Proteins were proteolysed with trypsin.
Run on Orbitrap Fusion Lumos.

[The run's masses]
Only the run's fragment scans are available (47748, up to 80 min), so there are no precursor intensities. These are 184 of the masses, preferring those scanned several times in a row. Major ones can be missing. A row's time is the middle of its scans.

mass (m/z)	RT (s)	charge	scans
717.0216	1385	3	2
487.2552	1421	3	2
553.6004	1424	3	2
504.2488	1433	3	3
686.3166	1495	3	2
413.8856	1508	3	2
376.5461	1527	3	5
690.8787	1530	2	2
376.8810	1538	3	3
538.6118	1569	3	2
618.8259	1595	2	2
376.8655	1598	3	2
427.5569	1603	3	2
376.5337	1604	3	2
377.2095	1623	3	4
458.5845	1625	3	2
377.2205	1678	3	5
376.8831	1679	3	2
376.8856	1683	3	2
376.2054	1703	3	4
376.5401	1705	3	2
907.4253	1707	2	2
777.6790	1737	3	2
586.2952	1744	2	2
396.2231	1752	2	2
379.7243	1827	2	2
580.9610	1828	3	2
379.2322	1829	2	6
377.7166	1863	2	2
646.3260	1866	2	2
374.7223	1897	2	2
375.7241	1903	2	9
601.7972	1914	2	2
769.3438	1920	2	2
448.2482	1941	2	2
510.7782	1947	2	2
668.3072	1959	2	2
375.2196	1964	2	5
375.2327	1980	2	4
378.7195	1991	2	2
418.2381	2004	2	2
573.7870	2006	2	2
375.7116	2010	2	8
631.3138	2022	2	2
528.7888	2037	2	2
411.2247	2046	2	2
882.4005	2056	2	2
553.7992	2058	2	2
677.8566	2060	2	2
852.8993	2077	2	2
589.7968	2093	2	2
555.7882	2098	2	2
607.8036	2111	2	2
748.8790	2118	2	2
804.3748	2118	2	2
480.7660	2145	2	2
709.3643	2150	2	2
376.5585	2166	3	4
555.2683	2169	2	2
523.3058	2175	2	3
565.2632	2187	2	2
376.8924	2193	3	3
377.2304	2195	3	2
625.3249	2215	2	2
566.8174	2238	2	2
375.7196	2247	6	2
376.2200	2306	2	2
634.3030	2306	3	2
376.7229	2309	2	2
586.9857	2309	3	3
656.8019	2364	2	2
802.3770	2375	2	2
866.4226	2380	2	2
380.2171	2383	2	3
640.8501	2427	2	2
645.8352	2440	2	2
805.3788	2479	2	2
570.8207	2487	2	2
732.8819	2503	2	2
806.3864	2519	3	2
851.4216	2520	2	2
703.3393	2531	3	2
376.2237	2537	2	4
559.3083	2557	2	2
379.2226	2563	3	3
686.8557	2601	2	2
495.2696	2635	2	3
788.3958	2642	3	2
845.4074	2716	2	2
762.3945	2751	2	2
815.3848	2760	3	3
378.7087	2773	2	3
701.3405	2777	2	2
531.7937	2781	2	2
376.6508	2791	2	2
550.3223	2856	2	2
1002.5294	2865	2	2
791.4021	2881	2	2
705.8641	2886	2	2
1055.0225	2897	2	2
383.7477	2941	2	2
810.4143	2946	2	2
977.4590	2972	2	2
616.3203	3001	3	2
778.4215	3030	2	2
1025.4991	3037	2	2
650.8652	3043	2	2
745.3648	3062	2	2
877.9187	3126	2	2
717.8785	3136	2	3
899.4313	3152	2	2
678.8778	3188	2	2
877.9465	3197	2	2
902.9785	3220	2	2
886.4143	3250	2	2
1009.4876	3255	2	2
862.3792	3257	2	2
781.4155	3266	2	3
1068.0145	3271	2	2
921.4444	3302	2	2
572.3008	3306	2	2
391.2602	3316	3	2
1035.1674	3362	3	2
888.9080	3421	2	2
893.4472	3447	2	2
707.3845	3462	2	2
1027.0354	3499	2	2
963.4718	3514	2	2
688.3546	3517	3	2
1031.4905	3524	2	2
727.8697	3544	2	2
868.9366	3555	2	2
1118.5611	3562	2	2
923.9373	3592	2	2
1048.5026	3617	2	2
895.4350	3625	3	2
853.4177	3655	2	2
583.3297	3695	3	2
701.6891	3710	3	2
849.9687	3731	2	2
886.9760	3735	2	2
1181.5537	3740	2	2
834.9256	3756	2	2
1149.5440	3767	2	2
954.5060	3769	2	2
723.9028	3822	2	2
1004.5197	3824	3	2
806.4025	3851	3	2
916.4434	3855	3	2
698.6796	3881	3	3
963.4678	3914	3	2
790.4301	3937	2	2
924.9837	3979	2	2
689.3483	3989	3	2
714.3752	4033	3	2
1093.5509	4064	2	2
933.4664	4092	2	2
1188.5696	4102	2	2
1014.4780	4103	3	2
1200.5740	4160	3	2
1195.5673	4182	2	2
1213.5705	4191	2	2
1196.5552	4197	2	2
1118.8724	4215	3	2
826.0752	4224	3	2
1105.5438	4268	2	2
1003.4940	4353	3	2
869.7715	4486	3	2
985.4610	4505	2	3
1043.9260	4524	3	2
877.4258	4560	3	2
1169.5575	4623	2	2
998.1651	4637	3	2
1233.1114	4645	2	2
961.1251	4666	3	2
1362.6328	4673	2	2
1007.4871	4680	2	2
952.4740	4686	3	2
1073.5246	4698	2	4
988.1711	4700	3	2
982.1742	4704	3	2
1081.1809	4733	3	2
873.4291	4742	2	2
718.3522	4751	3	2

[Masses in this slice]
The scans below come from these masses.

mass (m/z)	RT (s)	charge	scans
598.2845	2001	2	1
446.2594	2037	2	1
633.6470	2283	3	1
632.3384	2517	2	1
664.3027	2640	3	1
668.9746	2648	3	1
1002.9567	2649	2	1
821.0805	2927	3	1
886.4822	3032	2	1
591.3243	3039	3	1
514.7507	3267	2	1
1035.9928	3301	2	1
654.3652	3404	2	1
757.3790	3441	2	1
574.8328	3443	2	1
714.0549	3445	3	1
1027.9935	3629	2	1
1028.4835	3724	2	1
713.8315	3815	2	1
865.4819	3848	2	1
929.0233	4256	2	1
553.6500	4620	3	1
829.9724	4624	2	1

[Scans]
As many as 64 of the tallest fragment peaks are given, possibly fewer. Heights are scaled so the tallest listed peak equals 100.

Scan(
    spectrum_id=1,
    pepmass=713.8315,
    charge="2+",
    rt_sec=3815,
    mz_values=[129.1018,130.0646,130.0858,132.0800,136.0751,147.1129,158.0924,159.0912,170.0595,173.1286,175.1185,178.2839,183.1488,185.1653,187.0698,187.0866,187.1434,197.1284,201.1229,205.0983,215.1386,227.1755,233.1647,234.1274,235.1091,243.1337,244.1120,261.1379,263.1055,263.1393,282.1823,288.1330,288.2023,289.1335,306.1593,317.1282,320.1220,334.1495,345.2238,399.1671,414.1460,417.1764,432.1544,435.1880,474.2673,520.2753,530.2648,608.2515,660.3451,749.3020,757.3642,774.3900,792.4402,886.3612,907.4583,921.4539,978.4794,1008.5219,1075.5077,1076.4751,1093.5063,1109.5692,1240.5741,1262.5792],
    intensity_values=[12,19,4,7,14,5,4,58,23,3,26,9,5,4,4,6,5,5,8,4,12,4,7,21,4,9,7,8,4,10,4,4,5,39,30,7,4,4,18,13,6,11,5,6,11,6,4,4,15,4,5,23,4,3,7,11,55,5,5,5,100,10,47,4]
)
Explained peaks: no ion series assigned
Suggested sequence: unknown

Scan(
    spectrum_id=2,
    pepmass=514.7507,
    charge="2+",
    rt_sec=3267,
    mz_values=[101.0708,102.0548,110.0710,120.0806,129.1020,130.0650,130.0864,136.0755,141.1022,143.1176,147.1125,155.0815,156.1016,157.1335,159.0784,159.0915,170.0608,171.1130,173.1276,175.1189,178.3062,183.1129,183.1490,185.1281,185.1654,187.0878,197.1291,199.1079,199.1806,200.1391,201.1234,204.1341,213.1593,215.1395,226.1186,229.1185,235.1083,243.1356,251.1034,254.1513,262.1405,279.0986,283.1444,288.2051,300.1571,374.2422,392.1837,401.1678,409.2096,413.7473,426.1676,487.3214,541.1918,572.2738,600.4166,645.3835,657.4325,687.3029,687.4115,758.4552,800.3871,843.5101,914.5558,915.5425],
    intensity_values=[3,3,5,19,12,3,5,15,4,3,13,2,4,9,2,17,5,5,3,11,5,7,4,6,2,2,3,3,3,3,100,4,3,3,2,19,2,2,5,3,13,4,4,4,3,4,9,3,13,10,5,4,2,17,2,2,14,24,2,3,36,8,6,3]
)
Explained peaks: 147.1125 [y1], 262.1405 [y2], 409.2096 [y3], 572.2738 [y4], 687.3029 [y5], 800.3871 [y6], 229.1185 [b2], 129.1020 [y1-18], 130.0864 [y1-17], 392.1837 [y3-17], 201.1234 [a2], 251.1034 [internal-DY-28], 279.0986 [internal-DY], 426.1676 [internal-DYF], 541.1918 [internal-DYFD], 120.0806 [imm. F], 136.0755 [imm. Y]
Suggested sequence: DIIDYFDK
Estimated confidence: fairly high, 95%

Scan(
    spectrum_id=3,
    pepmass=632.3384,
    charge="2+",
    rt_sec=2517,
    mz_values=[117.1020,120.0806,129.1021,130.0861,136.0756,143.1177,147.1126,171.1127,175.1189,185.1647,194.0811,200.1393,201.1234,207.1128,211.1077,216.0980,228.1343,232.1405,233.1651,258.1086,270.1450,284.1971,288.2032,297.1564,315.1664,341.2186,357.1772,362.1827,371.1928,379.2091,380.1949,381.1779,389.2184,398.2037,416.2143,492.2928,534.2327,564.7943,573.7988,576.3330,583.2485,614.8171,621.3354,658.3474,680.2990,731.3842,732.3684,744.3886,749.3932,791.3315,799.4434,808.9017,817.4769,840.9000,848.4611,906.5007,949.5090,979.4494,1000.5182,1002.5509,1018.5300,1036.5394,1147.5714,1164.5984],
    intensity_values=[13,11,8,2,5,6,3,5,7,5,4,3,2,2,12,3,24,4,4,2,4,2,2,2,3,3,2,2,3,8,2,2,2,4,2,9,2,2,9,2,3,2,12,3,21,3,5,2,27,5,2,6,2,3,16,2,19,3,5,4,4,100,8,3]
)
Explained peaks: 175.1189 [y1], 232.1405 [y2], 379.2091 [y3], 492.2928 [y4], 621.3354 [y5], 749.3932 [y6], 848.4611 [y7], 949.5090 [y8], 1036.5394 [y9], 1164.5984 [y10], 228.1343 [b2], 315.1664 [b3], 416.2143 [b4], 362.1827 [y3-17], 731.3842 [y6-18], 732.3684 [y6-17], 1018.5300 [y9-18], 1147.5714 [y10-17], 573.7988 [y10-18(2+)], 211.1077 [b2-17], 297.1564 [b3-18], 398.2037 [b4-18], 200.1393 [a2], 201.1234 [internal-TV], 216.0980 [internal-QS], 258.1086 [internal-QE], 357.1772 [internal-VQE], 371.1928 [internal-QEI], 120.0806 [imm. F]
Suggested sequence: VQSTVQEIFGR
Estimated confidence: high, 98%

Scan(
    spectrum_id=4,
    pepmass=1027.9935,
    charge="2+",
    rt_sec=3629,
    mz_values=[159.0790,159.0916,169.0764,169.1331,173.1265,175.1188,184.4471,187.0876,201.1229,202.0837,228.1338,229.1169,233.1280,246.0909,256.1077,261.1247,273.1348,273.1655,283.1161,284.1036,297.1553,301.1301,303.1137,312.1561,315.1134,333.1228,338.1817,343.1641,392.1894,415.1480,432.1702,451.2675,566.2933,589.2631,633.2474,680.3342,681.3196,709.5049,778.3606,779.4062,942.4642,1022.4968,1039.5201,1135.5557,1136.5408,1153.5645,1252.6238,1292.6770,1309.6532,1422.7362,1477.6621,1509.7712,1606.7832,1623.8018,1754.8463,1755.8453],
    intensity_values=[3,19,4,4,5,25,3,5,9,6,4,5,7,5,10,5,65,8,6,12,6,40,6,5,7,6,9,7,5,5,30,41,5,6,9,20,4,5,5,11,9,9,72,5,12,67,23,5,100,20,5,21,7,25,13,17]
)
Explained peaks: 175.1188 [y1], 338.1817 [y2], 451.2675 [y3], 566.2933 [y4], 680.3342 [y5], 779.4062 [y6], 942.4642 [y7], 1039.5201 [y8], 1153.5645 [y9], 1252.6238 [y10], 1309.6532 [y11], 1422.7362 [y12], 1509.7712 [y13], 1623.8018 [y14], 1754.8463 [y15], 301.1301 [b2], 432.1702 [b3], 633.2474 [b5], 1022.4968 [y8-17], 1136.5408 [y9-17], 1606.7832 [y14-17], 283.1161 [b2-18], 284.1036 [b2-17], 415.1480 [b3-17], 273.1348 [a2], 173.1265 [internal-SI-28], 201.1229 [internal-SI], 202.0837 [internal-NS], 229.1169 [internal-N[Deamidated]L], 233.1280 [internal-PY-28], 246.0909 [internal-MN], 261.1247 [internal-PY], 315.1134 [internal-MNS-18], 333.1228 [internal-MNS], 343.1641 [internal-NN[Deamidated]L], 589.2631 [internal-PYVNN[Deamidated]], 159.0916 [imm. W], 1755.8453 [y15+i]
Suggested sequence: NWMNSIGVNPYVNN[Deamidated]LYR
Estimated confidence: high, 98%

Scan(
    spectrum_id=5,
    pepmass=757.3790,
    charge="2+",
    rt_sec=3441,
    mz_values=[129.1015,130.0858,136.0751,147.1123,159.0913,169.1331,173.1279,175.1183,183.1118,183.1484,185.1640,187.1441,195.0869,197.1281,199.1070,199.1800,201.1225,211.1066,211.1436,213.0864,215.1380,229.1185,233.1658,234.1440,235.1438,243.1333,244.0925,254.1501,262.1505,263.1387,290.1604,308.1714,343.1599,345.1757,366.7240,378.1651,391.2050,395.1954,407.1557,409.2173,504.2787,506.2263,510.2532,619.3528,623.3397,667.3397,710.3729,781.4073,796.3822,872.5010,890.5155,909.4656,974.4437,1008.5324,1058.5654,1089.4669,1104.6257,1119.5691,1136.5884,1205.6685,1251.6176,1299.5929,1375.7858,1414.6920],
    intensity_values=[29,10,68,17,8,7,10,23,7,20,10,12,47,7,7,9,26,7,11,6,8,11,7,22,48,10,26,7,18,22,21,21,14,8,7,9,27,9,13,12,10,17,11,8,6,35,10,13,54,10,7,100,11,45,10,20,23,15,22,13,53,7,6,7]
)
Explained peaks: 175.1183 [y1], 262.1505 [y2], 504.2787 [y4], 667.3397 [y5], 796.3822 [y6], 909.4656 [y7], 1008.5324 [y8], 1136.5884 [y9], 1251.6176 [y10], 1414.6920 [y11], 263.1387 [b2], 378.1651 [b3], 506.2263 [b4], 1119.5691 [y9-17], 235.1438 [a2], 215.1380 [internal-IE-28], 243.1333 [internal-IE], 244.0925 [internal-DQ], 343.1599 [internal-DQV], 407.1557 [internal-YDQ], 136.0751 [imm. Y]
Suggested sequence: VYDQVIEYLESR
Estimated confidence: high, 99%

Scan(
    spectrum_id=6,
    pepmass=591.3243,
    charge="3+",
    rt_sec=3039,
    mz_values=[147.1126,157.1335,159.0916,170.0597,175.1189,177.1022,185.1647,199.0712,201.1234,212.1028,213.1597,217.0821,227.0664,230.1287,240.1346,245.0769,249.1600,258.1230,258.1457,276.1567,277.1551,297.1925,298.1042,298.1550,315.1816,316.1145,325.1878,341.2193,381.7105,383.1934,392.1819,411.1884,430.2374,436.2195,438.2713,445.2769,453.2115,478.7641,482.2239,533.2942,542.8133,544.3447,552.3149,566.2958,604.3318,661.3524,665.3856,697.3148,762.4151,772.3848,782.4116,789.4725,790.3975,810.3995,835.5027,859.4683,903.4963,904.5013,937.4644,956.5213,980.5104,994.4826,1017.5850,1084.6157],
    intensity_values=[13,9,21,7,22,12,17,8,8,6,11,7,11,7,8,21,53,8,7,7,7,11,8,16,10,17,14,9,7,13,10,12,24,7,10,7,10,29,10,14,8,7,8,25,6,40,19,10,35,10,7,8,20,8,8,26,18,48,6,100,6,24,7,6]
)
Explained peaks: 147.1126 [y1], 276.1567 [y2], 533.2942 [y5], 604.3318 [y6], 661.3524 [y7], 790.3975 [y8], 937.4644 [y9], 994.4826 [y10], 213.1597 [b2], 341.2193 [b3], 438.2713 [b4], 552.3149 [b6], 835.5027 [b9], 258.1457 [y2-18], 230.1287 [y4-17(2+)], 772.3848 [y8-18], 185.1647 [a2], 212.1028 [internal-PGG], 325.1878 [internal-VQP]
Suggested sequence: LVQPGGILGFEGAGTVEK
Estimated confidence: high, 99%

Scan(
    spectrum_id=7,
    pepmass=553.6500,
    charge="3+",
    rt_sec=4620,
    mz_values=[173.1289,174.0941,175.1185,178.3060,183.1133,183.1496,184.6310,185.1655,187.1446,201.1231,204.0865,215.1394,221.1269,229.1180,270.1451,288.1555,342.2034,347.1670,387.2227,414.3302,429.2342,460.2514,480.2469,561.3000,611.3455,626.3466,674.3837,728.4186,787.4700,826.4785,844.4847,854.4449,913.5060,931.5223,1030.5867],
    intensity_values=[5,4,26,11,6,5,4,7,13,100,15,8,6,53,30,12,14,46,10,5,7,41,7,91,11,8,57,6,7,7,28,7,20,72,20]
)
Explained peaks: 175.1185 [y1], 347.1670 [y3], 460.2514 [y4], 561.3000 [y5], 674.3837 [y6], 787.4700 [y7], 844.4847 [y8], 931.5223 [y9], 1030.5867 [y10], 229.1180 [b2], 342.2034 [b3], 429.2342 [b4], 728.4186 [b7], 826.4785 [y8-18], 913.5060 [y9-18], 611.3455 [b6-18], 201.1231 [a2], 187.1446 [internal-LT-28], 215.1394 [internal-LT], 270.1451 [internal-ISS-18], 288.1555 [internal-ISS], 387.2227 [internal-SSLV]
Suggested sequence: DLISSLVSGLLTIGDR
Estimated confidence: high, 99%

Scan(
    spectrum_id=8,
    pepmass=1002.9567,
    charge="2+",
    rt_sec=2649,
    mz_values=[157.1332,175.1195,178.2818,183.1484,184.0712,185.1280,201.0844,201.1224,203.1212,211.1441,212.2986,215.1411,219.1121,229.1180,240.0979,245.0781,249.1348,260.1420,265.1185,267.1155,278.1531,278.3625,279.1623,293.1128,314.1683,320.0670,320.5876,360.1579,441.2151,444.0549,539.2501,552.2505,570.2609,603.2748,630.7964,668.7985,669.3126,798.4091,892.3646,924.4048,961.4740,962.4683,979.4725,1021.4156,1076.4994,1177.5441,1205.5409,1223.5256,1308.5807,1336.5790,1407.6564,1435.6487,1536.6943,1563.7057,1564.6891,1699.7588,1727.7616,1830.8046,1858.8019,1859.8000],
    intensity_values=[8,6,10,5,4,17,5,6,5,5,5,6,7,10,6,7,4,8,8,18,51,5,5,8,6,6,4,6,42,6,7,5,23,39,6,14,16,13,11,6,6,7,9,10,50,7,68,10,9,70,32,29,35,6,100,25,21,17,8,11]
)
Explained peaks: 441.2151 [y3], 570.2609 [y4], 185.1280 [b2], 314.1683 [b3], 798.4091 [b7], 961.4740 [b8], 1435.6487 [b12], 1564.6891 [b13], 1858.8019 [b15], 552.2505 [y4-18], 157.1332 [a2], 1407.6564 [a12], 1536.6943 [a13], 1830.8046 [a15], 1859.8000 [b15+i]
Suggested sequence: LAEQAERYE[Methyl]EMAEFM[Oxidation]K
Estimated confidence: low, 45%
Alternative assignments: LAEQAERYEE[Methyl]MAEFM[Oxidation]K (low, 45%)
Same sequence; the site is what is uncertain.

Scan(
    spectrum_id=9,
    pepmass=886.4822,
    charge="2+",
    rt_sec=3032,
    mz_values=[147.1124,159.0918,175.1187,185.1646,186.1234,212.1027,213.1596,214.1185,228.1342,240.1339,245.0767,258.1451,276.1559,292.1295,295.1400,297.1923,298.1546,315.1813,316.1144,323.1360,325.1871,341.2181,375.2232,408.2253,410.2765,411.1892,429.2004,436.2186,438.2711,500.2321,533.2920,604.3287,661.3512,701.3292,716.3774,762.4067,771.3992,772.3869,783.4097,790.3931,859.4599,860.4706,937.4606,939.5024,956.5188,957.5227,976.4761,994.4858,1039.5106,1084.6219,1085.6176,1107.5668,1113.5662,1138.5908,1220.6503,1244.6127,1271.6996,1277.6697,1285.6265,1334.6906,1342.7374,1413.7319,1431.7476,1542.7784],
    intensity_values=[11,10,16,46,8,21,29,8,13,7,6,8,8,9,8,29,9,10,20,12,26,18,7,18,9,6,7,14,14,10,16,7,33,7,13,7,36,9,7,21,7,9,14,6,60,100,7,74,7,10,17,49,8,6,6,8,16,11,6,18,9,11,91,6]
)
The same neutral mass as scan 6, in a different charge state and at about the same time. The peaks in common include scan 6's y1, y2, y5, y6, y7, y8, y9 and y10.
Explained peaks: 147.1124 [y1], 276.1559 [y2], 375.2232 [y3], 533.2920 [y5], 604.3287 [y6], 661.3512 [y7], 790.3931 [y8], 937.4606 [y9], 994.4858 [y10], 1107.5668 [y11], 1220.6503 [y12], 1277.6697 [y13], 1334.6906 [y14], 1431.7476 [y15], 716.3774 [y15(2+)], 213.1596 [b2], 341.2181 [b3], 438.2711 [b4], 258.1451 [y2-18], 772.3869 [y8-18], 976.4761 [y10-18], 1413.7319 [y15-18], 1542.7784 [y16-17], 771.3992 [y16-18(2+)], 185.1646 [a2], 410.2765 [a4], 212.1027 [internal-PGG], 228.1342 [internal-VQ], 325.1871 [internal-VQP]
Suggested sequence: LVQPGGILGFEGAGTVEK
Estimated confidence: high, 99%

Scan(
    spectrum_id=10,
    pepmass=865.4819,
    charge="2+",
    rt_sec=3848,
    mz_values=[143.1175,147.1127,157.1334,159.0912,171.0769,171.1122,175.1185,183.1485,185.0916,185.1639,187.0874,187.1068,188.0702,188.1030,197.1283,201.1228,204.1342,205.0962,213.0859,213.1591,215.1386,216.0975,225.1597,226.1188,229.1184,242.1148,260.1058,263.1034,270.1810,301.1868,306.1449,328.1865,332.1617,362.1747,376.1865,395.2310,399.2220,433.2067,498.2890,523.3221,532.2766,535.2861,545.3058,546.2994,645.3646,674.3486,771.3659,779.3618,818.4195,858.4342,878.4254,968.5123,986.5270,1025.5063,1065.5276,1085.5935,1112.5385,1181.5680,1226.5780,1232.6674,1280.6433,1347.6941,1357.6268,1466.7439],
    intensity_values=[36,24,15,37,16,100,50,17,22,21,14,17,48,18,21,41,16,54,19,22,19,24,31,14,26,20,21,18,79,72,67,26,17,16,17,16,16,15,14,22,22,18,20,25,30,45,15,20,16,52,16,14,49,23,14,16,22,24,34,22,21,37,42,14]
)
Explained peaks: 205.0962 [y1], 306.1449 [y2], 674.3486 [y6], 858.4342 [y8], 986.5270 [y9], 1085.5935 [y10], 1232.6674 [y11], 1347.6941 [y12], 171.1122 [b2], 270.1810 [b3], 498.2890 [b5], 645.3646 [b6], 187.0874 [y1-18], 968.5123 [y9-18], 143.1175 [a2], 328.1865 [internal-VLD], 376.1865 [internal-LDF], 395.2310 [internal-PSPI], 399.2220 [internal-AVLD], 159.0912 [imm. W]
Suggested sequence: VAVLDFVKPSPIGTTW
Estimated confidence: high, 99%

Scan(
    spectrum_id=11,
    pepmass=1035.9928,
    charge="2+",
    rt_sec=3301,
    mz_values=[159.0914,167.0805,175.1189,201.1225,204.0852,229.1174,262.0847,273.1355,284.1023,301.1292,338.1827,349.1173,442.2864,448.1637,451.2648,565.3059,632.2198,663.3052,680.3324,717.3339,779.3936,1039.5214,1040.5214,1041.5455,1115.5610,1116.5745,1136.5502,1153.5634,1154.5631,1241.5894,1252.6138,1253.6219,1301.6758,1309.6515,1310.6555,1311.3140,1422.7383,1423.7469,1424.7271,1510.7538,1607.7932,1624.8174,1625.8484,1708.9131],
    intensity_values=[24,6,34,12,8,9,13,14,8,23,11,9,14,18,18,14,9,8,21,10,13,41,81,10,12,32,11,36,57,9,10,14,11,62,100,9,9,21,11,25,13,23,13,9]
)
Compared with scan 4, this peptide measures about 16.00 Da heavier. Shared peaks include scan 4's y3, y5, y6, y8, y9, y10, y11 and y12. Moved by the same mass: that scan's b3 to 448.1637.
Explained peaks: 175.1189 [y1], 338.1827 [y2], 451.2648 [y3], 565.3059 [y4], 680.3324 [y5], 779.3936 [y6], 1039.5214 [y8], 1153.5634 [y9], 1252.6138 [y10], 1309.6515 [y11], 1422.7383 [y12], 301.1292 [b2], 448.1637 [b3], 663.3052 [y5-17], 1136.5502 [y9-17], 284.1023 [b2-17], 632.2198 [b5-17], 273.1355 [a2], 201.1225 [internal-SI], 262.0847 [internal-M[Oxidation]N], 349.1173 [internal-M[Oxidation]NS], 159.0914 [imm. W], 1253.6219 [y10+i]
Suggested sequence: NWM[Oxidation]NSIGVNPYVN[Deamidated]NLYR
Estimated confidence: fairly high, 85%
Alternative assignments: NWM[Oxidation]NSIGVNPYVNN[Deamidated]LYR (very low, 15%)
Same sequence; the site is what is uncertain.

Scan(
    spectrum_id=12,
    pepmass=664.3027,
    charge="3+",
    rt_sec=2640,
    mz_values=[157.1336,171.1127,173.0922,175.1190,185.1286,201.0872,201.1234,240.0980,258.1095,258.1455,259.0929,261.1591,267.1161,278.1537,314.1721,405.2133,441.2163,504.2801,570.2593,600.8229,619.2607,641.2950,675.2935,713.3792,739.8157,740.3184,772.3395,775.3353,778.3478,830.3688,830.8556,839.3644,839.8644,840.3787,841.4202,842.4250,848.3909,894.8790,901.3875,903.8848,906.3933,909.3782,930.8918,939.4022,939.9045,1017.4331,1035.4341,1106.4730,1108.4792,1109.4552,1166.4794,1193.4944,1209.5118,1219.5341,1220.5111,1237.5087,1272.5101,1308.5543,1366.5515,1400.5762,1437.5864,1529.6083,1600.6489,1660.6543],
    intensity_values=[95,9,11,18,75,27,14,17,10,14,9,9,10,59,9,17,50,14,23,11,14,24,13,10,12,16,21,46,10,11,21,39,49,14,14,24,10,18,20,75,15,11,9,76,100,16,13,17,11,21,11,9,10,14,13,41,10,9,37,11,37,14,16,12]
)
Explained peaks: 441.2163 [y3], 570.2593 [y4], 641.2950 [y5], 772.3395 [y6], 901.3875 [y7], 1193.4944 [y9], 675.2935 [y10(2+)], 739.8157 [y11(2+)], 775.3353 [y12(2+)], 839.3644 [y13(2+)], 903.8848 [y14(2+)], 939.4022 [y15(2+)], 185.1286 [b2], 314.1721 [b3], 830.3688 [y13-18(2+)], 830.8556 [y13-17(2+)], 894.8790 [y14-18(2+)], 930.8918 [y15-17(2+)], 840.3787 [b14-18(2+)], 157.1336 [a2], 173.0922 [internal-AE-28], 201.0872 [internal-AE], 240.0980 [internal-EQ-18], 258.1095 [internal-EQ], 259.0929 [internal-EE], 740.3184 [y11(2+)+i], 839.8644 [y13(2+)+i], 939.9045 [y15(2+)+i]
Suggested sequence: LAEQAERYEEMAEFM[Oxidation]K
Estimated confidence: high, 99%

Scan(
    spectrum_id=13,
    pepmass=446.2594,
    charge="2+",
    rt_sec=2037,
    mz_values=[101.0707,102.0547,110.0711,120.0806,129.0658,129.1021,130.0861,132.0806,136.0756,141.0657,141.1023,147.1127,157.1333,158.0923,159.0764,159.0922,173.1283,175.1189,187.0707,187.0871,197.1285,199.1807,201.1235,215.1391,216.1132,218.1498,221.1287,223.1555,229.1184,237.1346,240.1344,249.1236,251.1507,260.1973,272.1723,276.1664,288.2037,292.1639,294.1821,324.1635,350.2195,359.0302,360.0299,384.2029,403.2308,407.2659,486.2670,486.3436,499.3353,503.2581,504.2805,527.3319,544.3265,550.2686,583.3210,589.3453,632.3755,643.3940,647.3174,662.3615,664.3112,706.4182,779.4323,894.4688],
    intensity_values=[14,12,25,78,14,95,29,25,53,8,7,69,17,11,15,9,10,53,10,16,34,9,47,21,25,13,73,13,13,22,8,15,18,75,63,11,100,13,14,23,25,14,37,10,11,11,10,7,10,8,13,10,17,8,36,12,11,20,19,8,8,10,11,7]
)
Explained peaks: 147.1127 [y1], 294.1821 [y2], 407.2659 [y3], 544.3265 [y4], 643.3940 [y5], 249.1236 [b2], 129.1021 [y1-18], 130.0861 [y1-17], 221.1287 [a2], 350.2195 [internal-VHI], 384.2029 [internal-FVH], 110.0711 [imm. H], 120.0806 [imm. F]
Suggested sequence: TFVHIFK
Estimated confidence: fairly high, 85%

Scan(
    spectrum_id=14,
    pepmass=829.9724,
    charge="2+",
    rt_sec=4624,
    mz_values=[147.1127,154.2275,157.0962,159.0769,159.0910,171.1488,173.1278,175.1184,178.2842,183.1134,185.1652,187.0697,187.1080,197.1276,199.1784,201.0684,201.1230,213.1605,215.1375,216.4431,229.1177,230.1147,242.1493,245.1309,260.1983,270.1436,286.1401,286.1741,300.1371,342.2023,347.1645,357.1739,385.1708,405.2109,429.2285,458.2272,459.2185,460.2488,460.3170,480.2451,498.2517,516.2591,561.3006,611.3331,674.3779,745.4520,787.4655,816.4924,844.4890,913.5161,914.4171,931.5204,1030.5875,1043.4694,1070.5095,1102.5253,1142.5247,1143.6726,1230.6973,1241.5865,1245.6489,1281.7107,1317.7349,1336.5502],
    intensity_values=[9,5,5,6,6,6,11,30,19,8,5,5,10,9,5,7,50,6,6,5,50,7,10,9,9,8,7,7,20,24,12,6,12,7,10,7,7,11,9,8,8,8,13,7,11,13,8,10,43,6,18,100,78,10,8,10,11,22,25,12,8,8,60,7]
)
The same neutral mass as scan 7, in a different charge state and at about the same time. Shared peaks include that scan's y3, y4, y5, y6, y7, y8, y9 and y10.
Explained peaks: 175.1184 [y1], 347.1645 [y3], 460.2488 [y4], 561.3006 [y5], 674.3779 [y6], 787.4655 [y7], 844.4890 [y8], 931.5204 [y9], 1030.5875 [y10], 1143.6726 [y11], 1230.6973 [y12], 1317.7349 [y13], 229.1177 [b2], 342.2023 [b3], 429.2285 [b4], 516.2591 [b5], 913.5161 [y9-18], 498.2517 [b5-18], 611.3331 [b6-18], 201.1230 [a2], 185.1652 [internal-LV-28], 187.1080 [internal-VS], 197.1276 [internal-LT-18], 213.1605 [internal-LV], 215.1375 [internal-LT], 286.1401 [internal-IGD]
Suggested sequence: DLISSLVSGLLTIGDR
Estimated confidence: high, 99%

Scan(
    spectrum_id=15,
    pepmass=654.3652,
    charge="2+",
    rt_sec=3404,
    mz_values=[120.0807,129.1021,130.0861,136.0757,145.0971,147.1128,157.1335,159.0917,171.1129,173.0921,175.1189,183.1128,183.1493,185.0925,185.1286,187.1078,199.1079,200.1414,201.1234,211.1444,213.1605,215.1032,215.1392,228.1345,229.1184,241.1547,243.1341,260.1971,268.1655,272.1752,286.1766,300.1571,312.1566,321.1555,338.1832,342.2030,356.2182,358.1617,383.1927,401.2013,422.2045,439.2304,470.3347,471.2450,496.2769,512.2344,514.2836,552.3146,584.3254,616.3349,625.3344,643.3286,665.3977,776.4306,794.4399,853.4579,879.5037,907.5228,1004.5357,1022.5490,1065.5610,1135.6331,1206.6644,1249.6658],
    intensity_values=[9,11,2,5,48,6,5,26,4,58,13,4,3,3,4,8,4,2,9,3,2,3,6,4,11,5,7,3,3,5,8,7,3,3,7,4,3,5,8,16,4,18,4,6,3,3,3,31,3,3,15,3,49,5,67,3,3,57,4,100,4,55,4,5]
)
Explained peaks: 175.1189 [y1], 338.1832 [y2], 439.2304 [y3], 552.3146 [y4], 665.3977 [y5], 794.4399 [y6], 907.5228 [y7], 1022.5490 [y8], 1135.6331 [y9], 1206.6644 [y10], 173.0921 [b2], 286.1766 [b3], 401.2013 [b4], 514.2836 [b5], 643.3286 [b6], 321.1555 [y2-17], 422.2045 [y3-17], 776.4306 [y6-18], 1004.5357 [y8-18], 268.1655 [b3-18], 383.1927 [b4-18], 496.2769 [b5-18], 145.0971 [a2], 157.1335 [internal-AL-28], 185.1286 [internal-AL], 201.1234 [internal-LD-28], 215.1392 [internal-LT], 229.1184 [internal-LD], 243.1341 [internal-LE], 300.1571 [internal-ALD], 342.2030 [internal-LDL], 356.2182 [internal-LEI], 358.1617 [internal-DLE], 471.2450 [internal-LDLE], 136.0757 [imm. Y]
Suggested sequence: TALDLEILTYR
Estimated confidence: high, 99%

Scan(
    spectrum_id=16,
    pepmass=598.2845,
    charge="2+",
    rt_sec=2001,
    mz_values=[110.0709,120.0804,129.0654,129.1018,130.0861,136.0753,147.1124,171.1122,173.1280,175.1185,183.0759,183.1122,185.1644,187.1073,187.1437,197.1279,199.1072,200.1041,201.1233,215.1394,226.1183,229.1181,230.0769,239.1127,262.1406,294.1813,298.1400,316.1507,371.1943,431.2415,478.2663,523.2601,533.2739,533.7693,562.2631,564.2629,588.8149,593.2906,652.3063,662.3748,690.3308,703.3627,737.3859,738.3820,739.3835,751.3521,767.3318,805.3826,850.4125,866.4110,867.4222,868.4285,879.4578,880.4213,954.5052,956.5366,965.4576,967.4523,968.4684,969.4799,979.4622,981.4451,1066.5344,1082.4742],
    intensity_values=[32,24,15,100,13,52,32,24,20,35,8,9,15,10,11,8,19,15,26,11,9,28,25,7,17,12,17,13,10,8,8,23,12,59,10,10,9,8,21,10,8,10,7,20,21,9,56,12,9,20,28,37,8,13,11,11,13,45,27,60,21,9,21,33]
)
Explained peaks: 175.1185 [y1], 523.2601 [y4], 652.3063 [y5], 767.3318 [y6], 880.4213 [y7], 967.4523 [y8], 1082.4742 [y9], 229.1181 [b2], 316.1507 [b3], 298.1400 [b3-18], 201.1233 [a2], 136.0753 [imm. Y]
Suggested sequence: IN[Deamidated]SIDEYANR
Estimated confidence: high, 99%

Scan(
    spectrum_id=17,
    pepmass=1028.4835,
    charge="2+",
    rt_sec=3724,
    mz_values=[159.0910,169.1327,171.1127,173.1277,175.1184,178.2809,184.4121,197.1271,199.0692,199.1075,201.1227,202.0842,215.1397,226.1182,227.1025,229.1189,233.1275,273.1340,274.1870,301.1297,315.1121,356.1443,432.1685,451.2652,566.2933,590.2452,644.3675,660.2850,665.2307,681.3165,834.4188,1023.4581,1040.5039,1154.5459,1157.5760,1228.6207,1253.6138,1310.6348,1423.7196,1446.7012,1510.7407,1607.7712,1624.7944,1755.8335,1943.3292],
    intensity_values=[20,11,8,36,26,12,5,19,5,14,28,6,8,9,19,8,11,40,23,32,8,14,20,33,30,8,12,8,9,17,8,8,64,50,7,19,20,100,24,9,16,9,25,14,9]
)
Relative to scan 4, the neutral mass is about 0.98 Da heavier. The peaks in common include that scan's b2, b3, y1, y3 and y4. Moved by the same mass: scan 4's y5 to 681.3165, y8 to 1040.5039, y9 to 1154.5459, y10 to 1253.6138, y11 to 1310.6348.
Explained peaks: 175.1184 [y1], 451.2652 [y3], 566.2933 [y4], 681.3165 [y5], 1040.5039 [y8], 1154.5459 [y9], 1253.6138 [y10], 1310.6348 [y11], 1423.7196 [y12], 1510.7407 [y13], 1624.7944 [y14], 1755.8335 [y15], 301.1297 [b2], 432.1685 [b3], 1607.7712 [y14-17], 273.1340 [a2], 171.1127 [internal-IG], 173.1277 [internal-SI-28], 201.1227 [internal-SI], 229.1189 [internal-N[Deamidated]L], 590.2452 [internal-PYVN[Deamidated]N[Deamidated]], 159.0910 [imm. W]
Suggested sequence: NWMNSIGVNPYVN[Deamidated]N[Deamidated]LYR
Estimated confidence: high, 99%

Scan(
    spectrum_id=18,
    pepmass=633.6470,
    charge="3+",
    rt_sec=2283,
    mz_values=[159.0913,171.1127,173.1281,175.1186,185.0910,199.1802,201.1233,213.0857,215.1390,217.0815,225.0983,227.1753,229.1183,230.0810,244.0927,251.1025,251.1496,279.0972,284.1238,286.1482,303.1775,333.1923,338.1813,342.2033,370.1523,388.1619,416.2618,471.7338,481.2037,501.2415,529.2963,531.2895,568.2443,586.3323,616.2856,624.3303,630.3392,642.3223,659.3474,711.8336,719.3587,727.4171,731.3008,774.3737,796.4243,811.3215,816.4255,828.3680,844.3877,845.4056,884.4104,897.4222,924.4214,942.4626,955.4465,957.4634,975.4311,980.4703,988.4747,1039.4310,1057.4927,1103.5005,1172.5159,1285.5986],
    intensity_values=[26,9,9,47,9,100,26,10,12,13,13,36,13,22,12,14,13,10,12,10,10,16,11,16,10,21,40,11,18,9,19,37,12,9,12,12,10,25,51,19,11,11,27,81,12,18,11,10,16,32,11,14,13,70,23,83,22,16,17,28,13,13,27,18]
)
Explained peaks: 175.1186 [y1], 774.3737 [y6], 845.4056 [y7], 942.4626 [y8], 471.7338 [y8(2+)], 1057.4927 [y9], 1172.5159 [y10], 1285.5986 [y11], 711.8336 [y12(2+)], 227.1753 [b2], 727.4171 [b6], 957.4634 [b8], 286.1482 [y2-18], 642.3223 [y5-18], 828.3680 [y14-17(2+)], 884.4104 [y15-18(2+)], 199.1802 [a2], 185.0910 [internal-DP-28], 201.1233 [internal-LD-28], 213.0857 [internal-DP], 225.0983 [internal-SH], 229.1183 [internal-LD], 244.0927 [internal-QD], 251.1025 [internal-YS], 251.1496 [internal-HL], 284.1238 [internal-DPA], 338.1813 [internal-SHL], 370.1523 [internal-YSH-18], 388.1619 [internal-YSH], 481.2037 [internal-HLDD], 501.2415 [internal-LYSH]
Suggested sequence: ILYSHLDDPANQDIER
Estimated confidence: high, 99%

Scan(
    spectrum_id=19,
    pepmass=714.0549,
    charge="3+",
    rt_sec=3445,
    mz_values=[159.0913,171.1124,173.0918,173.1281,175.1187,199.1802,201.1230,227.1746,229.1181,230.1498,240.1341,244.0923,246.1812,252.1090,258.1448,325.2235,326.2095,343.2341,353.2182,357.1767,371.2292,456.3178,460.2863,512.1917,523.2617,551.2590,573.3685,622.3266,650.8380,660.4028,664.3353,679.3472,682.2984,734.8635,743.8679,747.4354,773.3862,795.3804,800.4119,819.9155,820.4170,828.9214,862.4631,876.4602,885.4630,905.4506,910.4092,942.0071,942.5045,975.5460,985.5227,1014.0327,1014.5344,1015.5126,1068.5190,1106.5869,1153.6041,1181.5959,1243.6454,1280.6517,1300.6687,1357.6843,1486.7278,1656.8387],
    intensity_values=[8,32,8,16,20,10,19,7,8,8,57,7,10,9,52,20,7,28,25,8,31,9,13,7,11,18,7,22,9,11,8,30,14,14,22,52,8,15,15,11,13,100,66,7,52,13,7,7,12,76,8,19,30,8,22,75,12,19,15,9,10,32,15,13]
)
Explained peaks: 175.1187 [y1], 460.2863 [y4], 573.3685 [y5], 660.4028 [y6], 747.4354 [y7], 862.4631 [y8], 975.5460 [y9], 1106.5869 [y10], 1243.6454 [y11], 622.3266 [y11(2+)], 1300.6687 [y12], 650.8380 [y12(2+)], 1357.6843 [y13], 679.3472 [y13(2+)], 1486.7278 [y14], 743.8679 [y14(2+)], 800.4119 [y15(2+)], 1656.8387 [y16], 828.9214 [y16(2+)], 885.4630 [y17(2+)], 942.0071 [y18(2+)], 985.5227 [y19(2+)], 1014.0327 [y20(2+)], 171.1124 [b2], 258.1448 [b3], 371.2292 [b4], 876.4602 [b18(2+)], 734.8635 [y14-18(2+)], 819.9155 [y16-18(2+)], 240.1341 [b3-18], 353.2182 [b4-18], 230.1498 [a3], 343.2341 [a4], 173.0918 [internal-AT], 173.1281 [internal-SL-28], 199.1802 [internal-LI-28], 201.1230 [internal-SL], 227.1746 [internal-LI], 229.1181 [internal-ID], 244.0923 [internal-EGG], 252.1090 [internal-GGH], 357.1767 [internal-GLEG], 820.4170 [y16-18(2+)+i], 942.5045 [y18(2+)+i], 1014.5344 [y20(2+)+i]
Suggested sequence: IGSLIGLEGGHMIDSSLATLR
Estimated confidence: high, 99%

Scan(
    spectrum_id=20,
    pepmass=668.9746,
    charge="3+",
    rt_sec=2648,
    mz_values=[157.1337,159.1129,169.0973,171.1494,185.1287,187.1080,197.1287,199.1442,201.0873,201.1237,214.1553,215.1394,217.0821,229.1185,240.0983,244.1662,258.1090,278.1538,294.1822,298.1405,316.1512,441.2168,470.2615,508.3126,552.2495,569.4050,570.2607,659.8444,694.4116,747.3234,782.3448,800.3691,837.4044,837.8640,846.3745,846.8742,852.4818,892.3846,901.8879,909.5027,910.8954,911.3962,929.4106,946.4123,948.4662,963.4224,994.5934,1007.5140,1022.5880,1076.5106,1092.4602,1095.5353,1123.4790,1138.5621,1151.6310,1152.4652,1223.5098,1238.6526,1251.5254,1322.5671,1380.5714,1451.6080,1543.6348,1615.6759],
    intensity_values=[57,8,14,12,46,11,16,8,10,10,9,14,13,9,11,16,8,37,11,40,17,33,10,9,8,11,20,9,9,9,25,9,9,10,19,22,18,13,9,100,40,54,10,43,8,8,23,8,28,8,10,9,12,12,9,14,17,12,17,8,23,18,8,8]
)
Explained peaks: 441.2168 [y3], 570.2607 [y4], 782.3448 [y12(2+)], 846.3745 [y13(2+)], 910.8954 [y14(2+)], 946.4123 [y15(2+)], 185.1287 [b2], 552.2495 [y4-18], 837.8640 [y13-17(2+)], 901.8879 [y14-18(2+)], 157.1337 [a2], 846.8742 [y13(2+)+i], 911.3962 [y14(2+)+i]
Suggested sequence: LAEQAER[Methyl]YEEMAEFM[Oxidation]K
Estimated confidence: very low, 10%
Alternative assignments: LAEQAERYE[Methyl]EMAEFM[Oxidation]K (very low, 10%); LAEQAERYEE[Methyl]MAEFM[Oxidation]K (very low, 10%); LAEQAE[Methyl]RYEEMAEFM[Oxidation]K (very low, 10%)
Same sequence; the site is what is uncertain.

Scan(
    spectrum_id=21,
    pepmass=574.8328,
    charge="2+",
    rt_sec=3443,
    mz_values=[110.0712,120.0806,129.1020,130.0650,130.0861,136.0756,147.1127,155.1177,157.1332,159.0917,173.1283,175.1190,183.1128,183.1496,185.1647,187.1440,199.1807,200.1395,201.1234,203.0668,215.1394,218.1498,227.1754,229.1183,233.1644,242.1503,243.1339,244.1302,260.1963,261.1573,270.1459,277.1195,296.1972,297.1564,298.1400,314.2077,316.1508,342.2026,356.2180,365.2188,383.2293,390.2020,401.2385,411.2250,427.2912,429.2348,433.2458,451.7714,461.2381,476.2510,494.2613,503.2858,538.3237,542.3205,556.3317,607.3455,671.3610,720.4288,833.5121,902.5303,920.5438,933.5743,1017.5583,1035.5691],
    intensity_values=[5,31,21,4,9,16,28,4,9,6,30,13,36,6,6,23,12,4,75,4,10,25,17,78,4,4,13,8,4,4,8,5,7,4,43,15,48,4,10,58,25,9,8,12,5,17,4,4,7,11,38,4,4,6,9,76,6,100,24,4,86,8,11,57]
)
Explained peaks: no ion series assigned
Suggested sequence: none found

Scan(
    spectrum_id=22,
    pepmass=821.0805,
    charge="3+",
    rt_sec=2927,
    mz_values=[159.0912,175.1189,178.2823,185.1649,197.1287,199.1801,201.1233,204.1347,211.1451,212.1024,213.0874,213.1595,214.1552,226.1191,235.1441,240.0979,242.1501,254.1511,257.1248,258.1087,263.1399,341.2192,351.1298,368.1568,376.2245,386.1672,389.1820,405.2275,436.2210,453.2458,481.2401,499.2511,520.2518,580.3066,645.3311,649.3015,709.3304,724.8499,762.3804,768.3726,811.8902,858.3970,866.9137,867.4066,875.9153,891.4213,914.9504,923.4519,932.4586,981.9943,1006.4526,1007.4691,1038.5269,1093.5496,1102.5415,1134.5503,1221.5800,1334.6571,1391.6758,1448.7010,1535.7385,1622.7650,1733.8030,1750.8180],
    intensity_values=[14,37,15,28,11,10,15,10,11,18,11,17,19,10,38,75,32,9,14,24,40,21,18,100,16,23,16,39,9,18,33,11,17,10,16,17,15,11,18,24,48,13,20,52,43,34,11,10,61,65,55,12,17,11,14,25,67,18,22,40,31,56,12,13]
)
Explained peaks: 175.1189 [y1], 405.2275 [y3], 520.2518 [y4], 649.3015 [y5], 762.3804 [y6], 891.4213 [y7], 1006.4526 [y8], 1134.5503 [y9], 1221.5800 [y10], 1334.6571 [y11], 1391.6758 [y12], 1448.7010 [y13], 724.8499 [y13(2+)], 1535.7385 [y14], 768.3726 [y14(2+)], 1622.7650 [y15], 811.8902 [y15(2+)], 1750.8180 [y16], 875.9153 [y16(2+)], 932.4586 [y17(2+)], 981.9943 [y18(2+)], 1038.5269 [y19(2+)], 258.1087 [b2], 386.1672 [b3], 499.2511 [b4], 1733.8030 [y16-17], 866.9137 [y16-18(2+)], 867.4066 [y16-17(2+)], 923.4519 [y17-18(2+)], 1093.5496 [y20-18(2+)], 240.0979 [b2-18], 368.1568 [b3-18], 481.2401 [b4-18], 580.3066 [b5-18], 185.1649 [internal-IV-28], 201.1233 [internal-LS], 213.1595 [internal-IV], 214.1552 [internal-QI-28], 242.1501 [internal-QI], 257.1248 [internal-QQ], 341.2192 [internal-QIV]
Suggested sequence: EQQIVIQSSGGLSKDEIEN[Deamidated]MVR
Estimated confidence: high, 99%

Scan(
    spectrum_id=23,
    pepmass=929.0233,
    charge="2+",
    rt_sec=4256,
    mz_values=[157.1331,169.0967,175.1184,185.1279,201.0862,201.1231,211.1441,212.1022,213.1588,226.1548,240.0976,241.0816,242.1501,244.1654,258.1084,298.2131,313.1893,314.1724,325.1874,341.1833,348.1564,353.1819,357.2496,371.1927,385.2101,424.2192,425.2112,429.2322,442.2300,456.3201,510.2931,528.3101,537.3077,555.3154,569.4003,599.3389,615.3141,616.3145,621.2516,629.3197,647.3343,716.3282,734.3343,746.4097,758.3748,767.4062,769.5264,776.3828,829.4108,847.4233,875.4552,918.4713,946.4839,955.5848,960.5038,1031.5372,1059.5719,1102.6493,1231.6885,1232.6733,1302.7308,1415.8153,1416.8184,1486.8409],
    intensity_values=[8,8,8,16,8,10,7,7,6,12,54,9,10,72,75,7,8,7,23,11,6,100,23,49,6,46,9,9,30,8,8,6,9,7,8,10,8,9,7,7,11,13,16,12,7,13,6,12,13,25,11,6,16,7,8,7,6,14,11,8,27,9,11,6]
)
Explained peaks: 244.1654 [y2], 357.2496 [y3], 456.3201 [y4], 569.4003 [y5], 769.5264 [y7], 955.5848 [y9], 1102.6493 [y10], 1231.6885 [y11], 1302.7308 [y12], 1415.8153 [y13], 1486.8409 [y14], 258.1084 [b2], 371.1927 [b3], 442.2300 [b4], 555.3154 [b5], 226.1548 [y2-18], 240.0976 [b2-18], 241.0816 [b2-17], 353.1819 [b3-18], 424.2192 [b4-18], 537.3077 [b5-18], 157.1331 [internal-LA-28], 185.1279 [internal-LA], 201.0862 [internal-AE], 201.1231 [internal-SL], 211.1441 [internal-IP], 213.1588 [internal-LV], 242.1501 [internal-QL], 298.2131 [internal-LAI], 313.1893 [internal-QLA], 314.1724 [internal-IAE], 348.1564 [internal-AEF], 385.2101 [internal-AIAE], 429.2322 [internal-N[Deamidated]SLL], 1416.8184 [y13+i]
Suggested sequence: EQLAIAEFAN[Deamidated]SLLVIPK
Estimated confidence: high, 98%

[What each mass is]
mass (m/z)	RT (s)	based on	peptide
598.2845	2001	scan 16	IN[Deamidated]SIDEYANR
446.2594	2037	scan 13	TFVHIFK
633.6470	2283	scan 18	ILYSHLDDPANQDIER
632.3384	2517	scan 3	VQSTVQEIFGR
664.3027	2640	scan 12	LAEQAERYEEMAEFM[Oxidation]K
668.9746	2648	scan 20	LAEQAER[Methyl]YEEMAEFM[Oxidation]K (only a guess)
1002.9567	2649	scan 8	LAEQAERYE[Methyl]EMAEFM[Oxidation]K (site uncertain)
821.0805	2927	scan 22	EQQIVIQSSGGLSKDEIEN[Deamidated]MVR
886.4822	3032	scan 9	LVQPGGILGFEGAGTVEK
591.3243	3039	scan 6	LVQPGGILGFEGAGTVEK
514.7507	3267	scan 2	DIIDYFDK
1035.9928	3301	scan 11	NWM[Oxidation]NSIGVNPYVN[Deamidated]NLYR (site uncertain)
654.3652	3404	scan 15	TALDLEILTYR
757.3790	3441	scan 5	VYDQVIEYLESR
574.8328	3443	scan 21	not assigned
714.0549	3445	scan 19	IGSLIGLEGGHMIDSSLATLR
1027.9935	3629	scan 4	NWMNSIGVNPYVNN[Deamidated]LYR
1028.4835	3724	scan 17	NWMNSIGVNPYVN[Deamidated]N[Deamidated]LYR
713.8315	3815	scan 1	not assigned
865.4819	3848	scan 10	VAVLDFVKPSPIGTTW
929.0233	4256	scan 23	EQLAIAEFAN[Deamidated]SLLVIPK
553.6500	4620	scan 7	DLISSLVSGLLTIGDR
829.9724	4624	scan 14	DLISSLVSGLLTIGDR